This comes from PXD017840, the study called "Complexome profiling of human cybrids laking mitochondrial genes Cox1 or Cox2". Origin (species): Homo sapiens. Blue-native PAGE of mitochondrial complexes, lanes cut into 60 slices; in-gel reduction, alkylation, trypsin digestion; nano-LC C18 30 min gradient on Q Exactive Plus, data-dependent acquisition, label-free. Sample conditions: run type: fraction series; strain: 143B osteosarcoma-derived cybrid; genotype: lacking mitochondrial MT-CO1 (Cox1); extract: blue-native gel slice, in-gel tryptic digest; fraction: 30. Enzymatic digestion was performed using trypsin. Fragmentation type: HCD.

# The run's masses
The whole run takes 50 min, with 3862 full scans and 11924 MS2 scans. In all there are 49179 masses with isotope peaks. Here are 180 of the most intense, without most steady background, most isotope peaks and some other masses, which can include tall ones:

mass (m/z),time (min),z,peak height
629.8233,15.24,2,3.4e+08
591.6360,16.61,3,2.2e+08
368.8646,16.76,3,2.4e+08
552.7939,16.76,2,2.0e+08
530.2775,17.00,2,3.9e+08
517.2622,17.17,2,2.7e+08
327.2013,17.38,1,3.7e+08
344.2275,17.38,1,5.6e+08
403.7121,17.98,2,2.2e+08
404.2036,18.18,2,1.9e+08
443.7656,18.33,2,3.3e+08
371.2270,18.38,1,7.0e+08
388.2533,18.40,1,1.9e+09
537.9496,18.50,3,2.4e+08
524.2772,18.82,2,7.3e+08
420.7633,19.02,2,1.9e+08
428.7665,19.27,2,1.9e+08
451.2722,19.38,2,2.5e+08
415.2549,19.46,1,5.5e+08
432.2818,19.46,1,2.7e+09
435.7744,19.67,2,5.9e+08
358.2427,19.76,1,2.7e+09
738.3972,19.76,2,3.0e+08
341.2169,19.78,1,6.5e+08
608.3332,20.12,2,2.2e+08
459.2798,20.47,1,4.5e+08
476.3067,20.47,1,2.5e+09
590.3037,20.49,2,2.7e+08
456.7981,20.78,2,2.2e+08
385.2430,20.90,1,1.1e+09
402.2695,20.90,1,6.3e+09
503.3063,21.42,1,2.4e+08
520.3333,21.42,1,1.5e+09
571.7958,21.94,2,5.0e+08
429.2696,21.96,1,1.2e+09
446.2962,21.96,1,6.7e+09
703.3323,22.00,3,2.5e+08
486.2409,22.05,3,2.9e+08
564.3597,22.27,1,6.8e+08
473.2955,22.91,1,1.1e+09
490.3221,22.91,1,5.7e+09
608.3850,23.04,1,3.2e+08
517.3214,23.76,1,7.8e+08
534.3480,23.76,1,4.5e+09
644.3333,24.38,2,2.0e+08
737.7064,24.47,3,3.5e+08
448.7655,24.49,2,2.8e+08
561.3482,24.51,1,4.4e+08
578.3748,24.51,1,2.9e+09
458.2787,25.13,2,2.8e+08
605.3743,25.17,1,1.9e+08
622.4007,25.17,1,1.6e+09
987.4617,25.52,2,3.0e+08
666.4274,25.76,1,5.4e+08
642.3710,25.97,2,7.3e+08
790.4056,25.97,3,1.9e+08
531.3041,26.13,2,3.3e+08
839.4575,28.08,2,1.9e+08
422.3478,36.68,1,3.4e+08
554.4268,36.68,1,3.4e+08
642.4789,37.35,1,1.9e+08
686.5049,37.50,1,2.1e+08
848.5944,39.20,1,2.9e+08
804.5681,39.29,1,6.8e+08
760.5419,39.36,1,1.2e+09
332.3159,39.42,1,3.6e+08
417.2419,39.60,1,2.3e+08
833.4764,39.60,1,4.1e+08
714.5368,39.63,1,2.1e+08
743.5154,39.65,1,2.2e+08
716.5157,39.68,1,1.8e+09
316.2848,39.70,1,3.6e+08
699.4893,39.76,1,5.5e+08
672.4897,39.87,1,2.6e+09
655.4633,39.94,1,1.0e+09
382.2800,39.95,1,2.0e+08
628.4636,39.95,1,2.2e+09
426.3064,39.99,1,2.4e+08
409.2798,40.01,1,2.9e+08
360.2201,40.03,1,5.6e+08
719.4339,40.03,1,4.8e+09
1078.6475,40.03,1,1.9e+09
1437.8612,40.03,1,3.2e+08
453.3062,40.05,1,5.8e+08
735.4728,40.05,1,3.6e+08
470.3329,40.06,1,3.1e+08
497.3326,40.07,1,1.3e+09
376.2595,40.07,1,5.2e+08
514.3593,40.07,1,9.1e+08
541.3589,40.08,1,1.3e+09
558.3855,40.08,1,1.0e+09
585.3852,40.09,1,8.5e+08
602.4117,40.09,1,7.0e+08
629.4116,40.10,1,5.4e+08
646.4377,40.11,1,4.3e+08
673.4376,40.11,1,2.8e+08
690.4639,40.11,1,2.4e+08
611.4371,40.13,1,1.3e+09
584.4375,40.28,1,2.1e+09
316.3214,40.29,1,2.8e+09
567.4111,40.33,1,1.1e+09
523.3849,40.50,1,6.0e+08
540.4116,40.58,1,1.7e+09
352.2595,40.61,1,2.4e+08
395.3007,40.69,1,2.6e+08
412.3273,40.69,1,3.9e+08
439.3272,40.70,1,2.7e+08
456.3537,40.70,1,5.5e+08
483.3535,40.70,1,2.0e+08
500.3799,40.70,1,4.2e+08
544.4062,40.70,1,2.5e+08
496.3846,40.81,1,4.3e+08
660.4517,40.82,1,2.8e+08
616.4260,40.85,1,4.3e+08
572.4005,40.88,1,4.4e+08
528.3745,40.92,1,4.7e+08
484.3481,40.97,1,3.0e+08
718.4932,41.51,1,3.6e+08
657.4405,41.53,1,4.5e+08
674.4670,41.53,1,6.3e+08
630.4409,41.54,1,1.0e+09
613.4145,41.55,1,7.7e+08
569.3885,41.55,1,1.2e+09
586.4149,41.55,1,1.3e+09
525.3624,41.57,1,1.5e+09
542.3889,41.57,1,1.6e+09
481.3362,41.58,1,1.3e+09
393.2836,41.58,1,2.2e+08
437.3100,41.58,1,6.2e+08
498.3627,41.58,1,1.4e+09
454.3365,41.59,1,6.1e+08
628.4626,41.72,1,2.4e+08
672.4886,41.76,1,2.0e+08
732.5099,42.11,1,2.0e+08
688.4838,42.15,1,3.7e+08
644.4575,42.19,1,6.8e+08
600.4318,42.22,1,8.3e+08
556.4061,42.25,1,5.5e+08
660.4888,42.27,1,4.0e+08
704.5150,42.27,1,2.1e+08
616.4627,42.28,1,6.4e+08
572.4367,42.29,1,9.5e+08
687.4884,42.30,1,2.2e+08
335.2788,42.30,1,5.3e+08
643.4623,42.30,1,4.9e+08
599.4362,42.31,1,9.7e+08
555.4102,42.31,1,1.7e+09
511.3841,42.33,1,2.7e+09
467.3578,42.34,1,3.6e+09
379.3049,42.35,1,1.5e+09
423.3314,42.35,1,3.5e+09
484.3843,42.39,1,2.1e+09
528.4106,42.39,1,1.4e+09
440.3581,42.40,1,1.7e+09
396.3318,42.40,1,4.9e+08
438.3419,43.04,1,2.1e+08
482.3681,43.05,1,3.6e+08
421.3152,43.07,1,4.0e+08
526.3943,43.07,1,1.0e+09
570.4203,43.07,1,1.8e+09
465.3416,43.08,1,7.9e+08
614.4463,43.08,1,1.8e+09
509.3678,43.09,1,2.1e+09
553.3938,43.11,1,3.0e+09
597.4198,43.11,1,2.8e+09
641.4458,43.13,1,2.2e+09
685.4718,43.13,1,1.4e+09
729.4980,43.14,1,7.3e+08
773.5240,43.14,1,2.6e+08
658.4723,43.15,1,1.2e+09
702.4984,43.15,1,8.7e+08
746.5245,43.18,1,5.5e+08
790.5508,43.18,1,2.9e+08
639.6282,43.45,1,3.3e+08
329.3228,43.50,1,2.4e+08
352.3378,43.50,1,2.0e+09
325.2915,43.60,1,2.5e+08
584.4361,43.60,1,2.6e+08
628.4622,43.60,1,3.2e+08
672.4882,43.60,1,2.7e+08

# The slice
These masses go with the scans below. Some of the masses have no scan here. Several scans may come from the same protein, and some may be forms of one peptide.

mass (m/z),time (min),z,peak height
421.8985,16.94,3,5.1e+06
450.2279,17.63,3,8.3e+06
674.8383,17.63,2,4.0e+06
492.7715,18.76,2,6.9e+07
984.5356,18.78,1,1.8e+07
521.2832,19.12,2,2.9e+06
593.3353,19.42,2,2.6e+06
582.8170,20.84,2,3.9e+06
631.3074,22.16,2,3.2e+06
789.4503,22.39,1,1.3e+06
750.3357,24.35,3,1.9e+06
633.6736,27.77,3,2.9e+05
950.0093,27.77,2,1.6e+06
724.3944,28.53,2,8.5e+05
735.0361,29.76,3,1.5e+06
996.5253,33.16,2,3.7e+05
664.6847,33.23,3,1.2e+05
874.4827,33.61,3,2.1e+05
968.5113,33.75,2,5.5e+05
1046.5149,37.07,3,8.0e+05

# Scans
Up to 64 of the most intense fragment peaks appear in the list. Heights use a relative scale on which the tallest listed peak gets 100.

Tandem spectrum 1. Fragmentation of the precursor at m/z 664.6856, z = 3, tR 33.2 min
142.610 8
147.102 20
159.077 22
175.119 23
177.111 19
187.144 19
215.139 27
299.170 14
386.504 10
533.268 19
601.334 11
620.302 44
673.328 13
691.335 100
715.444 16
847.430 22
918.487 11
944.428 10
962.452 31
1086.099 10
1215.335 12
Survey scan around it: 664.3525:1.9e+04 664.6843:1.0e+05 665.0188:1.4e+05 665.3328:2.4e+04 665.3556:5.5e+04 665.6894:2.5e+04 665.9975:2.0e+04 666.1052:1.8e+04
Marked peaks: 159.077 AS internal, 175.119 y1, 187.144 a2, 215.139 b2, 299.170 LNA internal, 533.268 y4, 601.334 b6-H2O, 620.302 y5, 673.328 y6-H2O, 691.335 y6, 847.430 y8, 962.452 y9
Assignment: LTFSGLLNALDGVASTE[+57.0215]AR (0.40)
Source protein: Mitochondrial chaperone BCS1 (BCS1L, Q9Y276), if the peptide is right

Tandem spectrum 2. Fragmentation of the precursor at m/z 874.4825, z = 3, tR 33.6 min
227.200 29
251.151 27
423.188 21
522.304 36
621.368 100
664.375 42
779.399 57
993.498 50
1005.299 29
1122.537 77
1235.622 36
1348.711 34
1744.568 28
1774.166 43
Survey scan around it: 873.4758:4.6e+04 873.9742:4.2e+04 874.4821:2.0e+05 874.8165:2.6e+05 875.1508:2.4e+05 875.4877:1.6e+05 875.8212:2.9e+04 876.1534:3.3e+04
Marked peaks: 251.151 b2, 522.304 y4, 621.368 b6, 664.375 y6, 779.399 y7, 993.498 y9, 1122.537 y10, 1235.622 y11, 1348.711 y12
Assignment: HLLSVAPQQSLVLLEDVDAAFLSR (0.90)
Source protein: Mitochondrial chaperone BCS1 (BCS1L, Q9Y276)

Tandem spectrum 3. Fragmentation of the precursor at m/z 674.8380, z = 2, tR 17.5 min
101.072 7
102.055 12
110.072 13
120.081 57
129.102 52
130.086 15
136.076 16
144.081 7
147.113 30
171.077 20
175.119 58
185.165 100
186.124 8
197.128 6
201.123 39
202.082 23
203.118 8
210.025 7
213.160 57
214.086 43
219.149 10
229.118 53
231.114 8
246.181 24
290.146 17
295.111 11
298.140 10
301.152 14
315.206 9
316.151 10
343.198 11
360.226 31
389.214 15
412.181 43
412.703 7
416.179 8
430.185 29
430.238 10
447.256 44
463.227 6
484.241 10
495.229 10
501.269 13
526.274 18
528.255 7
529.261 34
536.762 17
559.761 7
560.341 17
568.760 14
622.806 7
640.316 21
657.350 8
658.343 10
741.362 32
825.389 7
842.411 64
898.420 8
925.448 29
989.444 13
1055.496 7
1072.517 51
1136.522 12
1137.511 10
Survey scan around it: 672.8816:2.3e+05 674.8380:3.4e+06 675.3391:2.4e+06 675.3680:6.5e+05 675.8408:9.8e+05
Marked peaks: 110.072 immonium H, 120.081 immonium F, 175.119 y1, 185.165 a2, 213.160 b2, 290.146 y2, 295.111 FM[+15.9949] internal, 360.226 b3, 389.214 y3, 412.703 y7-H2O++, 463.227 y8-CH4SO++, 495.229 y8++, 526.274 y4, 536.762 y9-CH4SO++, 559.761 y9-H2O++, 568.760 y9++, 640.316 y5, 741.362 y6, 825.389 y7-NH3, 842.411 y7, 925.448 y8-CH4SO, 989.444 y8, 1072.517 y9-CH4SO, 1136.522 y9
Assignment: IVFM[+15.9949]TTNHVDR (0.99)
Source protein: Mitochondrial chaperone BCS1 (BCS1L, Q9Y276)

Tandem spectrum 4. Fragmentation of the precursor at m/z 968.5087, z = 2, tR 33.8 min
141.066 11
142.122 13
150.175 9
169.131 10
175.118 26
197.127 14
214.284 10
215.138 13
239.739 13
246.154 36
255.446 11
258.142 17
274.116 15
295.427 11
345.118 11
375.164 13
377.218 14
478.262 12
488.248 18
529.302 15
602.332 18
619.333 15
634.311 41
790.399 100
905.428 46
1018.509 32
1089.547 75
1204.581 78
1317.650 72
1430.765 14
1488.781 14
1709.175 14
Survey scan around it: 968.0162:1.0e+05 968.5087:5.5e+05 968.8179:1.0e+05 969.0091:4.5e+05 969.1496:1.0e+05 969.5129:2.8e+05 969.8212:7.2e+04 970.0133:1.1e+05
Marked peaks: 175.118 y1, 197.127 b2-H2O, 215.138 b2, 246.154 y2, 258.142 SGL internal, 488.248 b5-H2O, 619.333 b6, 634.311 y6, 790.399 y8, 905.428 y9, 1018.509 y10, 1089.547 y11, 1204.581 y12, 1317.650 y13
Assignment: LTFSGLLN[+0.9840]ALDGVASTEAR (0.99)
Source protein: Mitochondrial chaperone BCS1 (BCS1L, Q9Y276)

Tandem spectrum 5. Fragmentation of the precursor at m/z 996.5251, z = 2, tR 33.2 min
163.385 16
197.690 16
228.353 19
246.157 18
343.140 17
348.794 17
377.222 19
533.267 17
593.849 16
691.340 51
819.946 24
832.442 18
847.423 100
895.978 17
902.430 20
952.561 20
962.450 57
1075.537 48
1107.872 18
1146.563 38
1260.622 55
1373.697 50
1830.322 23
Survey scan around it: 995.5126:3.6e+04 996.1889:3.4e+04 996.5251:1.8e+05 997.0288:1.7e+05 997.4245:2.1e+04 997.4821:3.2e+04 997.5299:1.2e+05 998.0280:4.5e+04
Relative to scan 4, the neutral mass is about 56.03 Da heavier. Recurring here: scan 4's y2. Shifted by that mass: that scan's y12 to 1260.622, y13 to 1373.697.
Marked peaks: 246.157 y2, 533.267 y4, 691.340 y6, 847.423 y8, 962.450 y9, 1075.537 y10, 1146.563 y11, 1260.622 y12, 1373.697 y13
Assignment: LTFSGLLNALDGVASTE[+57.0215]AR (0.70)
Source protein: Mitochondrial chaperone BCS1 (BCS1L, Q9Y276), if the peptide is right

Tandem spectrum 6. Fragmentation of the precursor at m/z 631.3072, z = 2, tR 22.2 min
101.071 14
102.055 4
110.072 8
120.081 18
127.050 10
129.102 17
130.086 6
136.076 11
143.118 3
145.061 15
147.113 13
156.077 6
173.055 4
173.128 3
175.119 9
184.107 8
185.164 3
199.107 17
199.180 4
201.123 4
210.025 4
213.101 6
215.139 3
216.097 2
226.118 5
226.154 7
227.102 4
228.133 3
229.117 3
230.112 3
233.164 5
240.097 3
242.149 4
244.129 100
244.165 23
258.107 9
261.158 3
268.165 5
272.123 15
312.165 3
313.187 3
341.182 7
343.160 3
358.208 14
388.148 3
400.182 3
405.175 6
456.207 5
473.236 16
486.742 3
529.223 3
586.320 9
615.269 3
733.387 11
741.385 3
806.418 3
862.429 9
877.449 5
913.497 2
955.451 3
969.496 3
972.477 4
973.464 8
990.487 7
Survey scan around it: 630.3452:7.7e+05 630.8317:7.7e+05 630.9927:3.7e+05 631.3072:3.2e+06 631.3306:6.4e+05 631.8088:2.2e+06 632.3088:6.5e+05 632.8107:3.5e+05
Marked peaks: 101.071 immonium Q, 102.055 immonium E, 120.081 immonium F, 129.102 y1-H2O, 130.086 y1-NH3, 145.061 a1, 147.113 y1, 173.055 b1, 201.123 ID-CO internal, 226.154 y2-H2O, 228.133 VQ internal, 229.117 ID internal, 230.112 QE-CO internal, 233.164 FI-CO internal, 240.097 QE-H2O internal, 244.129 a2, 244.165 y2, 258.107 QE internal, 261.158 FI internal, 272.123 b2, 341.182 y3-NH3, 343.160 IDN internal, 358.208 y3, 400.182 b3, 405.175 QEF internal, 456.207 y4-NH3, 473.236 y4, 486.742 y8-H2O++, 529.223 b4, 586.320 y5, 733.387 y6, 862.429 y7, 972.477 y8-H2O, 973.464 y8-NH3, 990.487 y8
Assignment: [+57.0215]-DVQEFIDNPK (0.65); D[+57.0215]VQEFIDNPK (0.25)
The doubt is over which residue is modified.
Source protein: Mitochondrial chaperone BCS1 (BCS1L, Q9Y276)

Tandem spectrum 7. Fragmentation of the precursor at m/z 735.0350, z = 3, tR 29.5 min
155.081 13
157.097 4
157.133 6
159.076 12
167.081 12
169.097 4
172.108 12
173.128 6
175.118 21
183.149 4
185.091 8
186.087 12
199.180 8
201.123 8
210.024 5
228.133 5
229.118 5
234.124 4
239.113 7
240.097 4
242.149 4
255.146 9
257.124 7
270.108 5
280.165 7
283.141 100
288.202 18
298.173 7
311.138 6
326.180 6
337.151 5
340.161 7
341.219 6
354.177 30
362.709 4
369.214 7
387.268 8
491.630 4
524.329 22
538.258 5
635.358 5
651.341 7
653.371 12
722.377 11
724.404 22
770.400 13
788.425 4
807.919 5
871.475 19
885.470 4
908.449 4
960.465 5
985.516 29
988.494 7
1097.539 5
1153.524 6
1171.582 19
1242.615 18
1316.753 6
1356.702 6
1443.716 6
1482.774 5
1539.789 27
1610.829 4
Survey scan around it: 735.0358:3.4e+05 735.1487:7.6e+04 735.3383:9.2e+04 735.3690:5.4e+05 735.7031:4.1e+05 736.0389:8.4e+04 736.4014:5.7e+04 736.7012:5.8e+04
Marked peaks: 155.081 PG internal, 157.097 PS-CO internal, 167.081 PS-H2O internal, 169.097 AP internal, 173.128 SL-CO internal, 175.118 y1, 185.091 PS internal, 186.087 GQ internal, 201.123 SL internal, 257.124 GQA internal, 280.165 PSL-H2O internal, 283.141 a2, 288.202 y2, 298.173 PSL internal, 311.138 b2, 354.177 PGQA internal, 362.709 y6++, 369.214 APSL internal, 387.268 y3, 524.329 y4, 538.258 PGQAPS internal, 635.358 y5-H2O, 653.371 y5, 724.404 y6, 770.400 y13++, 871.475 y7, 985.516 y8, 1171.582 y9, 1242.615 y10, 1539.789 y13, 1610.829 y14
Assignment: FYPGQAPSLAE[+57.0215]NFAEHVLR (0.90)
Source protein: Mitochondrial chaperone BCS1 (BCS1L, Q9Y276)

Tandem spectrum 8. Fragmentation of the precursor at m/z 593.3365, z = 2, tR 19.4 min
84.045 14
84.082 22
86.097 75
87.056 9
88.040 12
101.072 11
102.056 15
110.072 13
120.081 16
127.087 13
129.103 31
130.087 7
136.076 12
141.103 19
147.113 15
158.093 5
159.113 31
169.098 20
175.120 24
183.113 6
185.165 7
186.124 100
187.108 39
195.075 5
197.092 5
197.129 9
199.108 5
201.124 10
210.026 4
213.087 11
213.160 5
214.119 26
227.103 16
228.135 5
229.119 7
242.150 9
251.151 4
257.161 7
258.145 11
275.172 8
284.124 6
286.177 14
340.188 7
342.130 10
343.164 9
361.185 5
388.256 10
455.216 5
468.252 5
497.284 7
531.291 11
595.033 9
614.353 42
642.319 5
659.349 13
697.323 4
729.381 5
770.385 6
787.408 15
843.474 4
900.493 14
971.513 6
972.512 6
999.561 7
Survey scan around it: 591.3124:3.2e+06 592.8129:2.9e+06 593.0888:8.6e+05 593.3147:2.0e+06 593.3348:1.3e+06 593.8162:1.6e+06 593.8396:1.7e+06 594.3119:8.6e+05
Marked peaks: 84.045 immonium Q-NH3, 86.097 immonium L/I, 88.040 immonium D, 101.072 immonium Q, 158.093 y1-NH3, 159.113 a2, 169.098 b2-H2O, 175.120 y1, 187.108 b2, 242.150 GLA internal, 286.177 b3, 361.185 y3, 531.291 y5, 642.319 y6-NH3, 659.349 y6, 770.385 y7-NH3, 787.408 y7, 900.493 y8, 999.561 y9
Assignment: SVVLQQGLADR (0.90)
Source protein: Mitochondrial chaperone BCS1 (BCS1L, Q9Y276)

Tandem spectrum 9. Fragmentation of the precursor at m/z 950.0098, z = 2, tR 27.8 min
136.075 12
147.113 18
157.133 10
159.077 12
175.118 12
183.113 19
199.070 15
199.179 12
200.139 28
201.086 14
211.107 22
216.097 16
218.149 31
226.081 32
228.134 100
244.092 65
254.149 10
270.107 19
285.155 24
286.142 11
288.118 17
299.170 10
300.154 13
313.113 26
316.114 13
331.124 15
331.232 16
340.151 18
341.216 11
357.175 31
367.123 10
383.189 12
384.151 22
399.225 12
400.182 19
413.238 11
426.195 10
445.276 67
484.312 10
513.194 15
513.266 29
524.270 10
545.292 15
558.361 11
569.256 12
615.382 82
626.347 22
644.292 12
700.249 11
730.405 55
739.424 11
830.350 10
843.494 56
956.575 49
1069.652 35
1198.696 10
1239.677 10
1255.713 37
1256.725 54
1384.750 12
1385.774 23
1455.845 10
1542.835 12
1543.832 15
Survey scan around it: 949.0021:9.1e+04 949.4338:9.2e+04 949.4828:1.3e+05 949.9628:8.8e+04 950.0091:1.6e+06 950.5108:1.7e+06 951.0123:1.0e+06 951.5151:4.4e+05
Marked peaks: 147.113 y1, 159.077 SA internal, 200.139 a2, 201.086 AE internal, 211.107 b2-NH3, 216.097 NE-CO internal, 218.149 y2, 226.081 NE-H2O internal, 228.134 b2, 244.092 NE internal, 270.107 ESA-H2O internal, 285.155 GIN internal, 286.142 IDG internal, 288.118 ESA internal, 299.170 NIA internal, 300.154 GEI internal, 313.113 NES-H2O internal, 316.114 EGE internal, 331.124 NES internal, 331.232 y3, 340.151 b3-NH3, 341.216 INI internal, 357.175 b3, 399.225 IIDG internal, 400.182 DGIN internal, 413.238 GEII internal, 426.195 b4-H2O, 445.276 y4, 558.361 y5, 615.382 y6, 644.292 b6, 730.405 y7, 830.350 b8, 843.494 y8, 956.575 y9, 1069.652 y10, 1198.696 y11, 1255.713 y12, 1256.725 y12 isotope, 1384.750 y13, 1542.835 y15, 1543.832 y15 isotope
Assignment: INESAEGEIIIDGINIAK (0.99)
Source protein: Multidrug resistance-associated protein 1 (ABCC1, P33527)

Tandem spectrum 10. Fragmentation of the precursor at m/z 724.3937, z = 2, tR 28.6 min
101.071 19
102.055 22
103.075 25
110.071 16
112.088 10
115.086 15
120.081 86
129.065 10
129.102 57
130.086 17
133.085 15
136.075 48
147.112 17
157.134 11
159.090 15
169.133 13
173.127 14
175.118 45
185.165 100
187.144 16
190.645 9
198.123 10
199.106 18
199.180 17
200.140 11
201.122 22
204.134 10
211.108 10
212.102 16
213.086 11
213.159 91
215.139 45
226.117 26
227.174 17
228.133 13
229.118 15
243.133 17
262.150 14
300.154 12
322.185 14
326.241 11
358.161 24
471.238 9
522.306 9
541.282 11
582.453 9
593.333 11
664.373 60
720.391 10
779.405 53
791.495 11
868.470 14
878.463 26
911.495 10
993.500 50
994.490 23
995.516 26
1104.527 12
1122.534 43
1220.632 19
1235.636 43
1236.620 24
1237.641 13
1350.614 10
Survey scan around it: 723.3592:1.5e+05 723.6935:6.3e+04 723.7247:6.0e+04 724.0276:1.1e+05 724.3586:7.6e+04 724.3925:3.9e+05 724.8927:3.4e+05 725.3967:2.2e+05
Against scan 2, this peptide measures about 1173.65 Da lighter. Shared peaks include that scan's y4, y6, y7, y9, y10 and y11.
Marked peaks: 102.055 immonium E, 112.088 immonium R-NH3, 120.081 immonium F, 173.127 LS-CO internal, 175.118 y1, 185.165 a2, 199.180 LL-CO internal, 201.122 LS internal, 213.159 b2, 215.139 LE-CO internal, 227.174 LL internal, 243.133 LE internal, 262.150 y2, 326.241 b3, 358.161 LED internal, 522.306 y4, 593.333 y5, 664.373 y6, 779.405 y7, 878.463 y8, 993.500 y9, 1104.527 y10-H2O, 1122.534 y10, 1235.636 y11
Assignment: VLLEDVDAAFLSR (0.99)
Source protein: Mitochondrial chaperone BCS1 (BCS1L, Q9Y276)

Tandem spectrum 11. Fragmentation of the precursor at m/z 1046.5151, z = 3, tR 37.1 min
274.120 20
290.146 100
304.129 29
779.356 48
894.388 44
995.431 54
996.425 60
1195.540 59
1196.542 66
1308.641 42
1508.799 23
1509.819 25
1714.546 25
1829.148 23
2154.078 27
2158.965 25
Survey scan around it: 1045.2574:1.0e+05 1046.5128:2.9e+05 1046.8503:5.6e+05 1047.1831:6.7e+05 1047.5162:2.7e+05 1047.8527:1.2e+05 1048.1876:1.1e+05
Marked peaks: 290.146 y2, 304.129 b3-H2O, 779.356 y7, 894.388 y8, 995.431 y9, 1195.540 y11, 1196.542 y11 isotope, 1308.641 y12
Assignment: SSFITALAGELEHSIC[+57.0215]LLSLTDSSLSDDR (0.60)
Source protein: Mitochondrial chaperone BCS1 (BCS1L, Q9Y276), if the peptide is right

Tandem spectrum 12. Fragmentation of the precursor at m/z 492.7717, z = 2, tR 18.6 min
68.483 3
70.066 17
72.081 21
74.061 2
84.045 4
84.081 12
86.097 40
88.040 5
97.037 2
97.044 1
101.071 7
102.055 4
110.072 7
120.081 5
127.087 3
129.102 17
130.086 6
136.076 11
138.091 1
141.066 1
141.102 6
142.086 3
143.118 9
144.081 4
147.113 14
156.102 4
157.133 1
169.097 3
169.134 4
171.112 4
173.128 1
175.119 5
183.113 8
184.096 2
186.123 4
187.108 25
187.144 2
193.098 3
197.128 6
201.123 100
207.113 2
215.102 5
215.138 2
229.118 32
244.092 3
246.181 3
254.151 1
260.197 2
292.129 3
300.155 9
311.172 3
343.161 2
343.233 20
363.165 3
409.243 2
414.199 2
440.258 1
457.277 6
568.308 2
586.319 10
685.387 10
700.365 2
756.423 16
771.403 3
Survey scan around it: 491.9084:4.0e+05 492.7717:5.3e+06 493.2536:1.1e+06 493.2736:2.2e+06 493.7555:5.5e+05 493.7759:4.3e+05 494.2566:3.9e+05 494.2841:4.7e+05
Marked peaks: 70.066 immonium P, 72.081 immonium V, 84.045 immonium E-H2O, 84.081 immonium K-NH3, 86.097 immonium L/I, 88.040 a1, 102.055 immonium E, 129.102 y1-H2O, 130.086 y1-NH3, 143.118 AV-CO internal, 147.113 y1, 169.134 PV-CO internal, 171.112 AV internal, 197.128 PV internal, 201.123 a2, 229.118 b2, 244.092 EN internal, 246.181 y2, 300.155 b3, 311.172 NPV internal, 343.161 VEN internal, 343.233 y3, 414.199 AVEN internal, 457.277 y4, 568.308 y5-H2O, 586.319 y5, 685.387 y6, 756.423 y7
Assignment: DLAVENPVK (0.99)
Source protein: Mitochondrial chaperone BCS1 (BCS1L, Q9Y276)

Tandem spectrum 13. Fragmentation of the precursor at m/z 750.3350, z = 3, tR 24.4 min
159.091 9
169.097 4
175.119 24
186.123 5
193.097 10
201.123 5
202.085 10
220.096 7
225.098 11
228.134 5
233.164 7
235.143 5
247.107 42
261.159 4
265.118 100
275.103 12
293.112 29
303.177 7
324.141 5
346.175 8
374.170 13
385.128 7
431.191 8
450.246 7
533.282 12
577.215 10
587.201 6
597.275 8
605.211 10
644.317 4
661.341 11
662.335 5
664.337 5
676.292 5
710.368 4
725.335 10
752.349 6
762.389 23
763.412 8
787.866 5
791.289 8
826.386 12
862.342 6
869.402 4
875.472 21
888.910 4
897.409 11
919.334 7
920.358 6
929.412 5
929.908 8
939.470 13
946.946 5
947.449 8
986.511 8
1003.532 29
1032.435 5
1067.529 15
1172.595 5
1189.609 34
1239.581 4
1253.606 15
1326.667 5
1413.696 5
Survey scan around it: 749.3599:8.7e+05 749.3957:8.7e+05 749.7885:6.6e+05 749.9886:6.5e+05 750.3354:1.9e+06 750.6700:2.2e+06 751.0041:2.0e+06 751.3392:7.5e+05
Marked peaks: 159.091 immonium W, 175.119 y1, 225.098 SH internal, 265.118 a2, 275.103 b2-H2O, 293.112 b2, 303.177 y2, 374.170 b3-H2O, 385.128 C[+57.0215]SH internal, 431.191 b4-H2O, 450.246 y3, 533.282 y4-CH4SO, 597.275 y4, 661.341 y5-CH4SO, 725.335 y5, 762.389 y6-CH4SO, 826.386 y6, 875.472 y7-CH4SO, 897.409 y14-CH4SO++, 929.412 y14++, 929.908 y14++ isotope, 939.470 y7, 1003.532 y8-CH4SO, 1067.529 y8, 1189.609 y9-CH4SO, 1253.606 y9, 1326.667 y10-CH4SO, 1413.696 y11-CH4SO
Assignment: EYVGYC[+57.0215]SHWQLTQM[+15.9949]FQR (0.99)
Source protein: Mitochondrial chaperone BCS1 (BCS1L, Q9Y276)

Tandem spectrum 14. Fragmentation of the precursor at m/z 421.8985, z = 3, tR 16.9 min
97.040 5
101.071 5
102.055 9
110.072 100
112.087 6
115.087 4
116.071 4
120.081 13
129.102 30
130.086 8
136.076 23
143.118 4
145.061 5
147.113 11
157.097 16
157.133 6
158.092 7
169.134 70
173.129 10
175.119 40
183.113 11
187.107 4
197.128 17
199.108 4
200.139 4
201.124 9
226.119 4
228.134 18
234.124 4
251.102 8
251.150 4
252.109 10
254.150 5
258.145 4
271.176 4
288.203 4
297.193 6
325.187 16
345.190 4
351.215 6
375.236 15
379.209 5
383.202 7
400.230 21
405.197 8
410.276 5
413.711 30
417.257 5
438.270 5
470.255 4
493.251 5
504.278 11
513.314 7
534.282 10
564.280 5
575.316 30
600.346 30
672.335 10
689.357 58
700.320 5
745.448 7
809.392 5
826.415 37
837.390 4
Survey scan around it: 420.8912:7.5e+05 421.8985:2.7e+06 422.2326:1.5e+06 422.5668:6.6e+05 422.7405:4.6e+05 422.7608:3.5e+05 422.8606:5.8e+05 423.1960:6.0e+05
Marked peaks: 102.055 immonium E, 110.072 immonium H, 112.087 immonium R-NH3, 129.102 VG-CO internal, 157.097 VG internal, 158.092 y1-NH3, 169.134 a2, 173.129 SL-CO internal, 175.119 y1, 183.113 SL-H2O internal, 197.128 b2, 201.124 SL internal, 228.134 VGA internal, 251.150 IH internal, 252.109 HN internal, 254.150 b3, 271.176 y2-NH3, 288.203 y2, 297.193 a4, 325.187 b4, 345.190 b7++, 375.236 y3, 379.209 GAIH internal, 405.197 y7-NH3++, 410.276 a5, 413.711 y7++, 438.270 b5, 470.255 y8++, 504.278 y4, 534.282 y10++, 575.316 y5, 689.357 y6, 809.392 y7-NH3, 826.415 y7
Assignment: PVGAIHNAESLR (0.99)
Source protein: Mitochondrial chaperone BCS1 (BCS1L, Q9Y276)

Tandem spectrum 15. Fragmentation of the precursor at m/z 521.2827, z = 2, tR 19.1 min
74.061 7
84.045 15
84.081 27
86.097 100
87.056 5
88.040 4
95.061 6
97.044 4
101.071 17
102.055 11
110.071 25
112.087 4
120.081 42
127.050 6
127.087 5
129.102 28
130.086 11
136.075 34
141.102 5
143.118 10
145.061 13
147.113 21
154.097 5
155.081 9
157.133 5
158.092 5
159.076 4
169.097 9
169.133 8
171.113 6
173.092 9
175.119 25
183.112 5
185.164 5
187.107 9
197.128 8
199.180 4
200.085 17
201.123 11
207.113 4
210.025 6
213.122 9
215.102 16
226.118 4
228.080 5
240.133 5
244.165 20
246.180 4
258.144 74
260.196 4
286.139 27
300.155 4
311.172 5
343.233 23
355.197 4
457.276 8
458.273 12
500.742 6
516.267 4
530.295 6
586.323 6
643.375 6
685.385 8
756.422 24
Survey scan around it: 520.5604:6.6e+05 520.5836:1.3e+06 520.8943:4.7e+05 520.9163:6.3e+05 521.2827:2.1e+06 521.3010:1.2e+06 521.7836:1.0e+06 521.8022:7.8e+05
Marked peaks: 84.045 immonium E-H2O, 84.081 immonium K-NH3, 86.097 immonium L/I, 87.056 immonium N, 102.055 immonium E, 129.102 y1-H2O, 130.086 y1-NH3, 145.061 a1, 147.113 y1, 246.180 y2, 258.144 a2, 286.139 b2, 300.155 AVE internal, 311.172 NPV internal, 343.233 y3, 457.276 y4, 586.323 y5, 685.385 y6, 756.422 y7
Assignment: D[+57.0215]LAVENPVK (0.40); [+57.0215]-DLAVENPVK (0.30)
The doubt is over which residue is modified.
Source protein: Mitochondrial chaperone BCS1 (BCS1L, Q9Y276), if the peptide is right

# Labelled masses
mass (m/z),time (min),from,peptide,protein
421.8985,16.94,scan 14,PVGAIHNAESLR,BCS1L
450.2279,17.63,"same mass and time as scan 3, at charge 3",IVFM[+15.9949]TTNHVDR,BCS1L
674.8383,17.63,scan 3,IVFM[+15.9949]TTNHVDR,BCS1L
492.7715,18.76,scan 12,DLAVENPVK,BCS1L
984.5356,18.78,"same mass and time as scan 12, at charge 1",DLAVENPVK,BCS1L
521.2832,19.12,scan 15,D[+57.0215]LAVENPVK (only a guess),"BCS1L, if the peptide is right"
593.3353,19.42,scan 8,SVVLQQGLADR,BCS1L
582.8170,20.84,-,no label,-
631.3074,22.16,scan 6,[+57.0215]-DVQEFIDNPK (site uncertain),BCS1L
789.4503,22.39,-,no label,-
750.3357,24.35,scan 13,EYVGYC[+57.0215]SHWQLTQM[+15.9949]FQR,BCS1L
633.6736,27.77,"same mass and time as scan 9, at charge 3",INESAEGEIIIDGINIAK,ABCC1
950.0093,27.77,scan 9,INESAEGEIIIDGINIAK,ABCC1
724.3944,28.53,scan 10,VLLEDVDAAFLSR,BCS1L
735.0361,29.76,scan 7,FYPGQAPSLAE[+57.0215]NFAEHVLR,BCS1L
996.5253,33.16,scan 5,LTFSGLLNALDGVASTE[+57.0215]AR (uncertain),"BCS1L, if the peptide is right"
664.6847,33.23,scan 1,LTFSGLLNALDGVASTE[+57.0215]AR (only a guess),"BCS1L, if the peptide is right"
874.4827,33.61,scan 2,HLLSVAPQQSLVLLEDVDAAFLSR,BCS1L
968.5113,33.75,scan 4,LTFSGLLN[+0.9840]ALDGVASTEAR,BCS1L
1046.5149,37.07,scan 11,SSFITALAGELEHSIC[+57.0215]LLSLTDSSLSDDR (uncertain),"BCS1L, if the peptide is right"

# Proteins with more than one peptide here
- Scans 2, 3, 4, 6, 7, 8, 10, 12, 13 and 14: 10 peptides of Mitochondrial chaperone BCS1 (BCS1L, Q9Y276). These scans cover residues 190-200, 204-213, 268-300, 307-336, 351-386 and 407-418 of its 419 residues. Scans 1, 5, 11 and 15 may belong here too.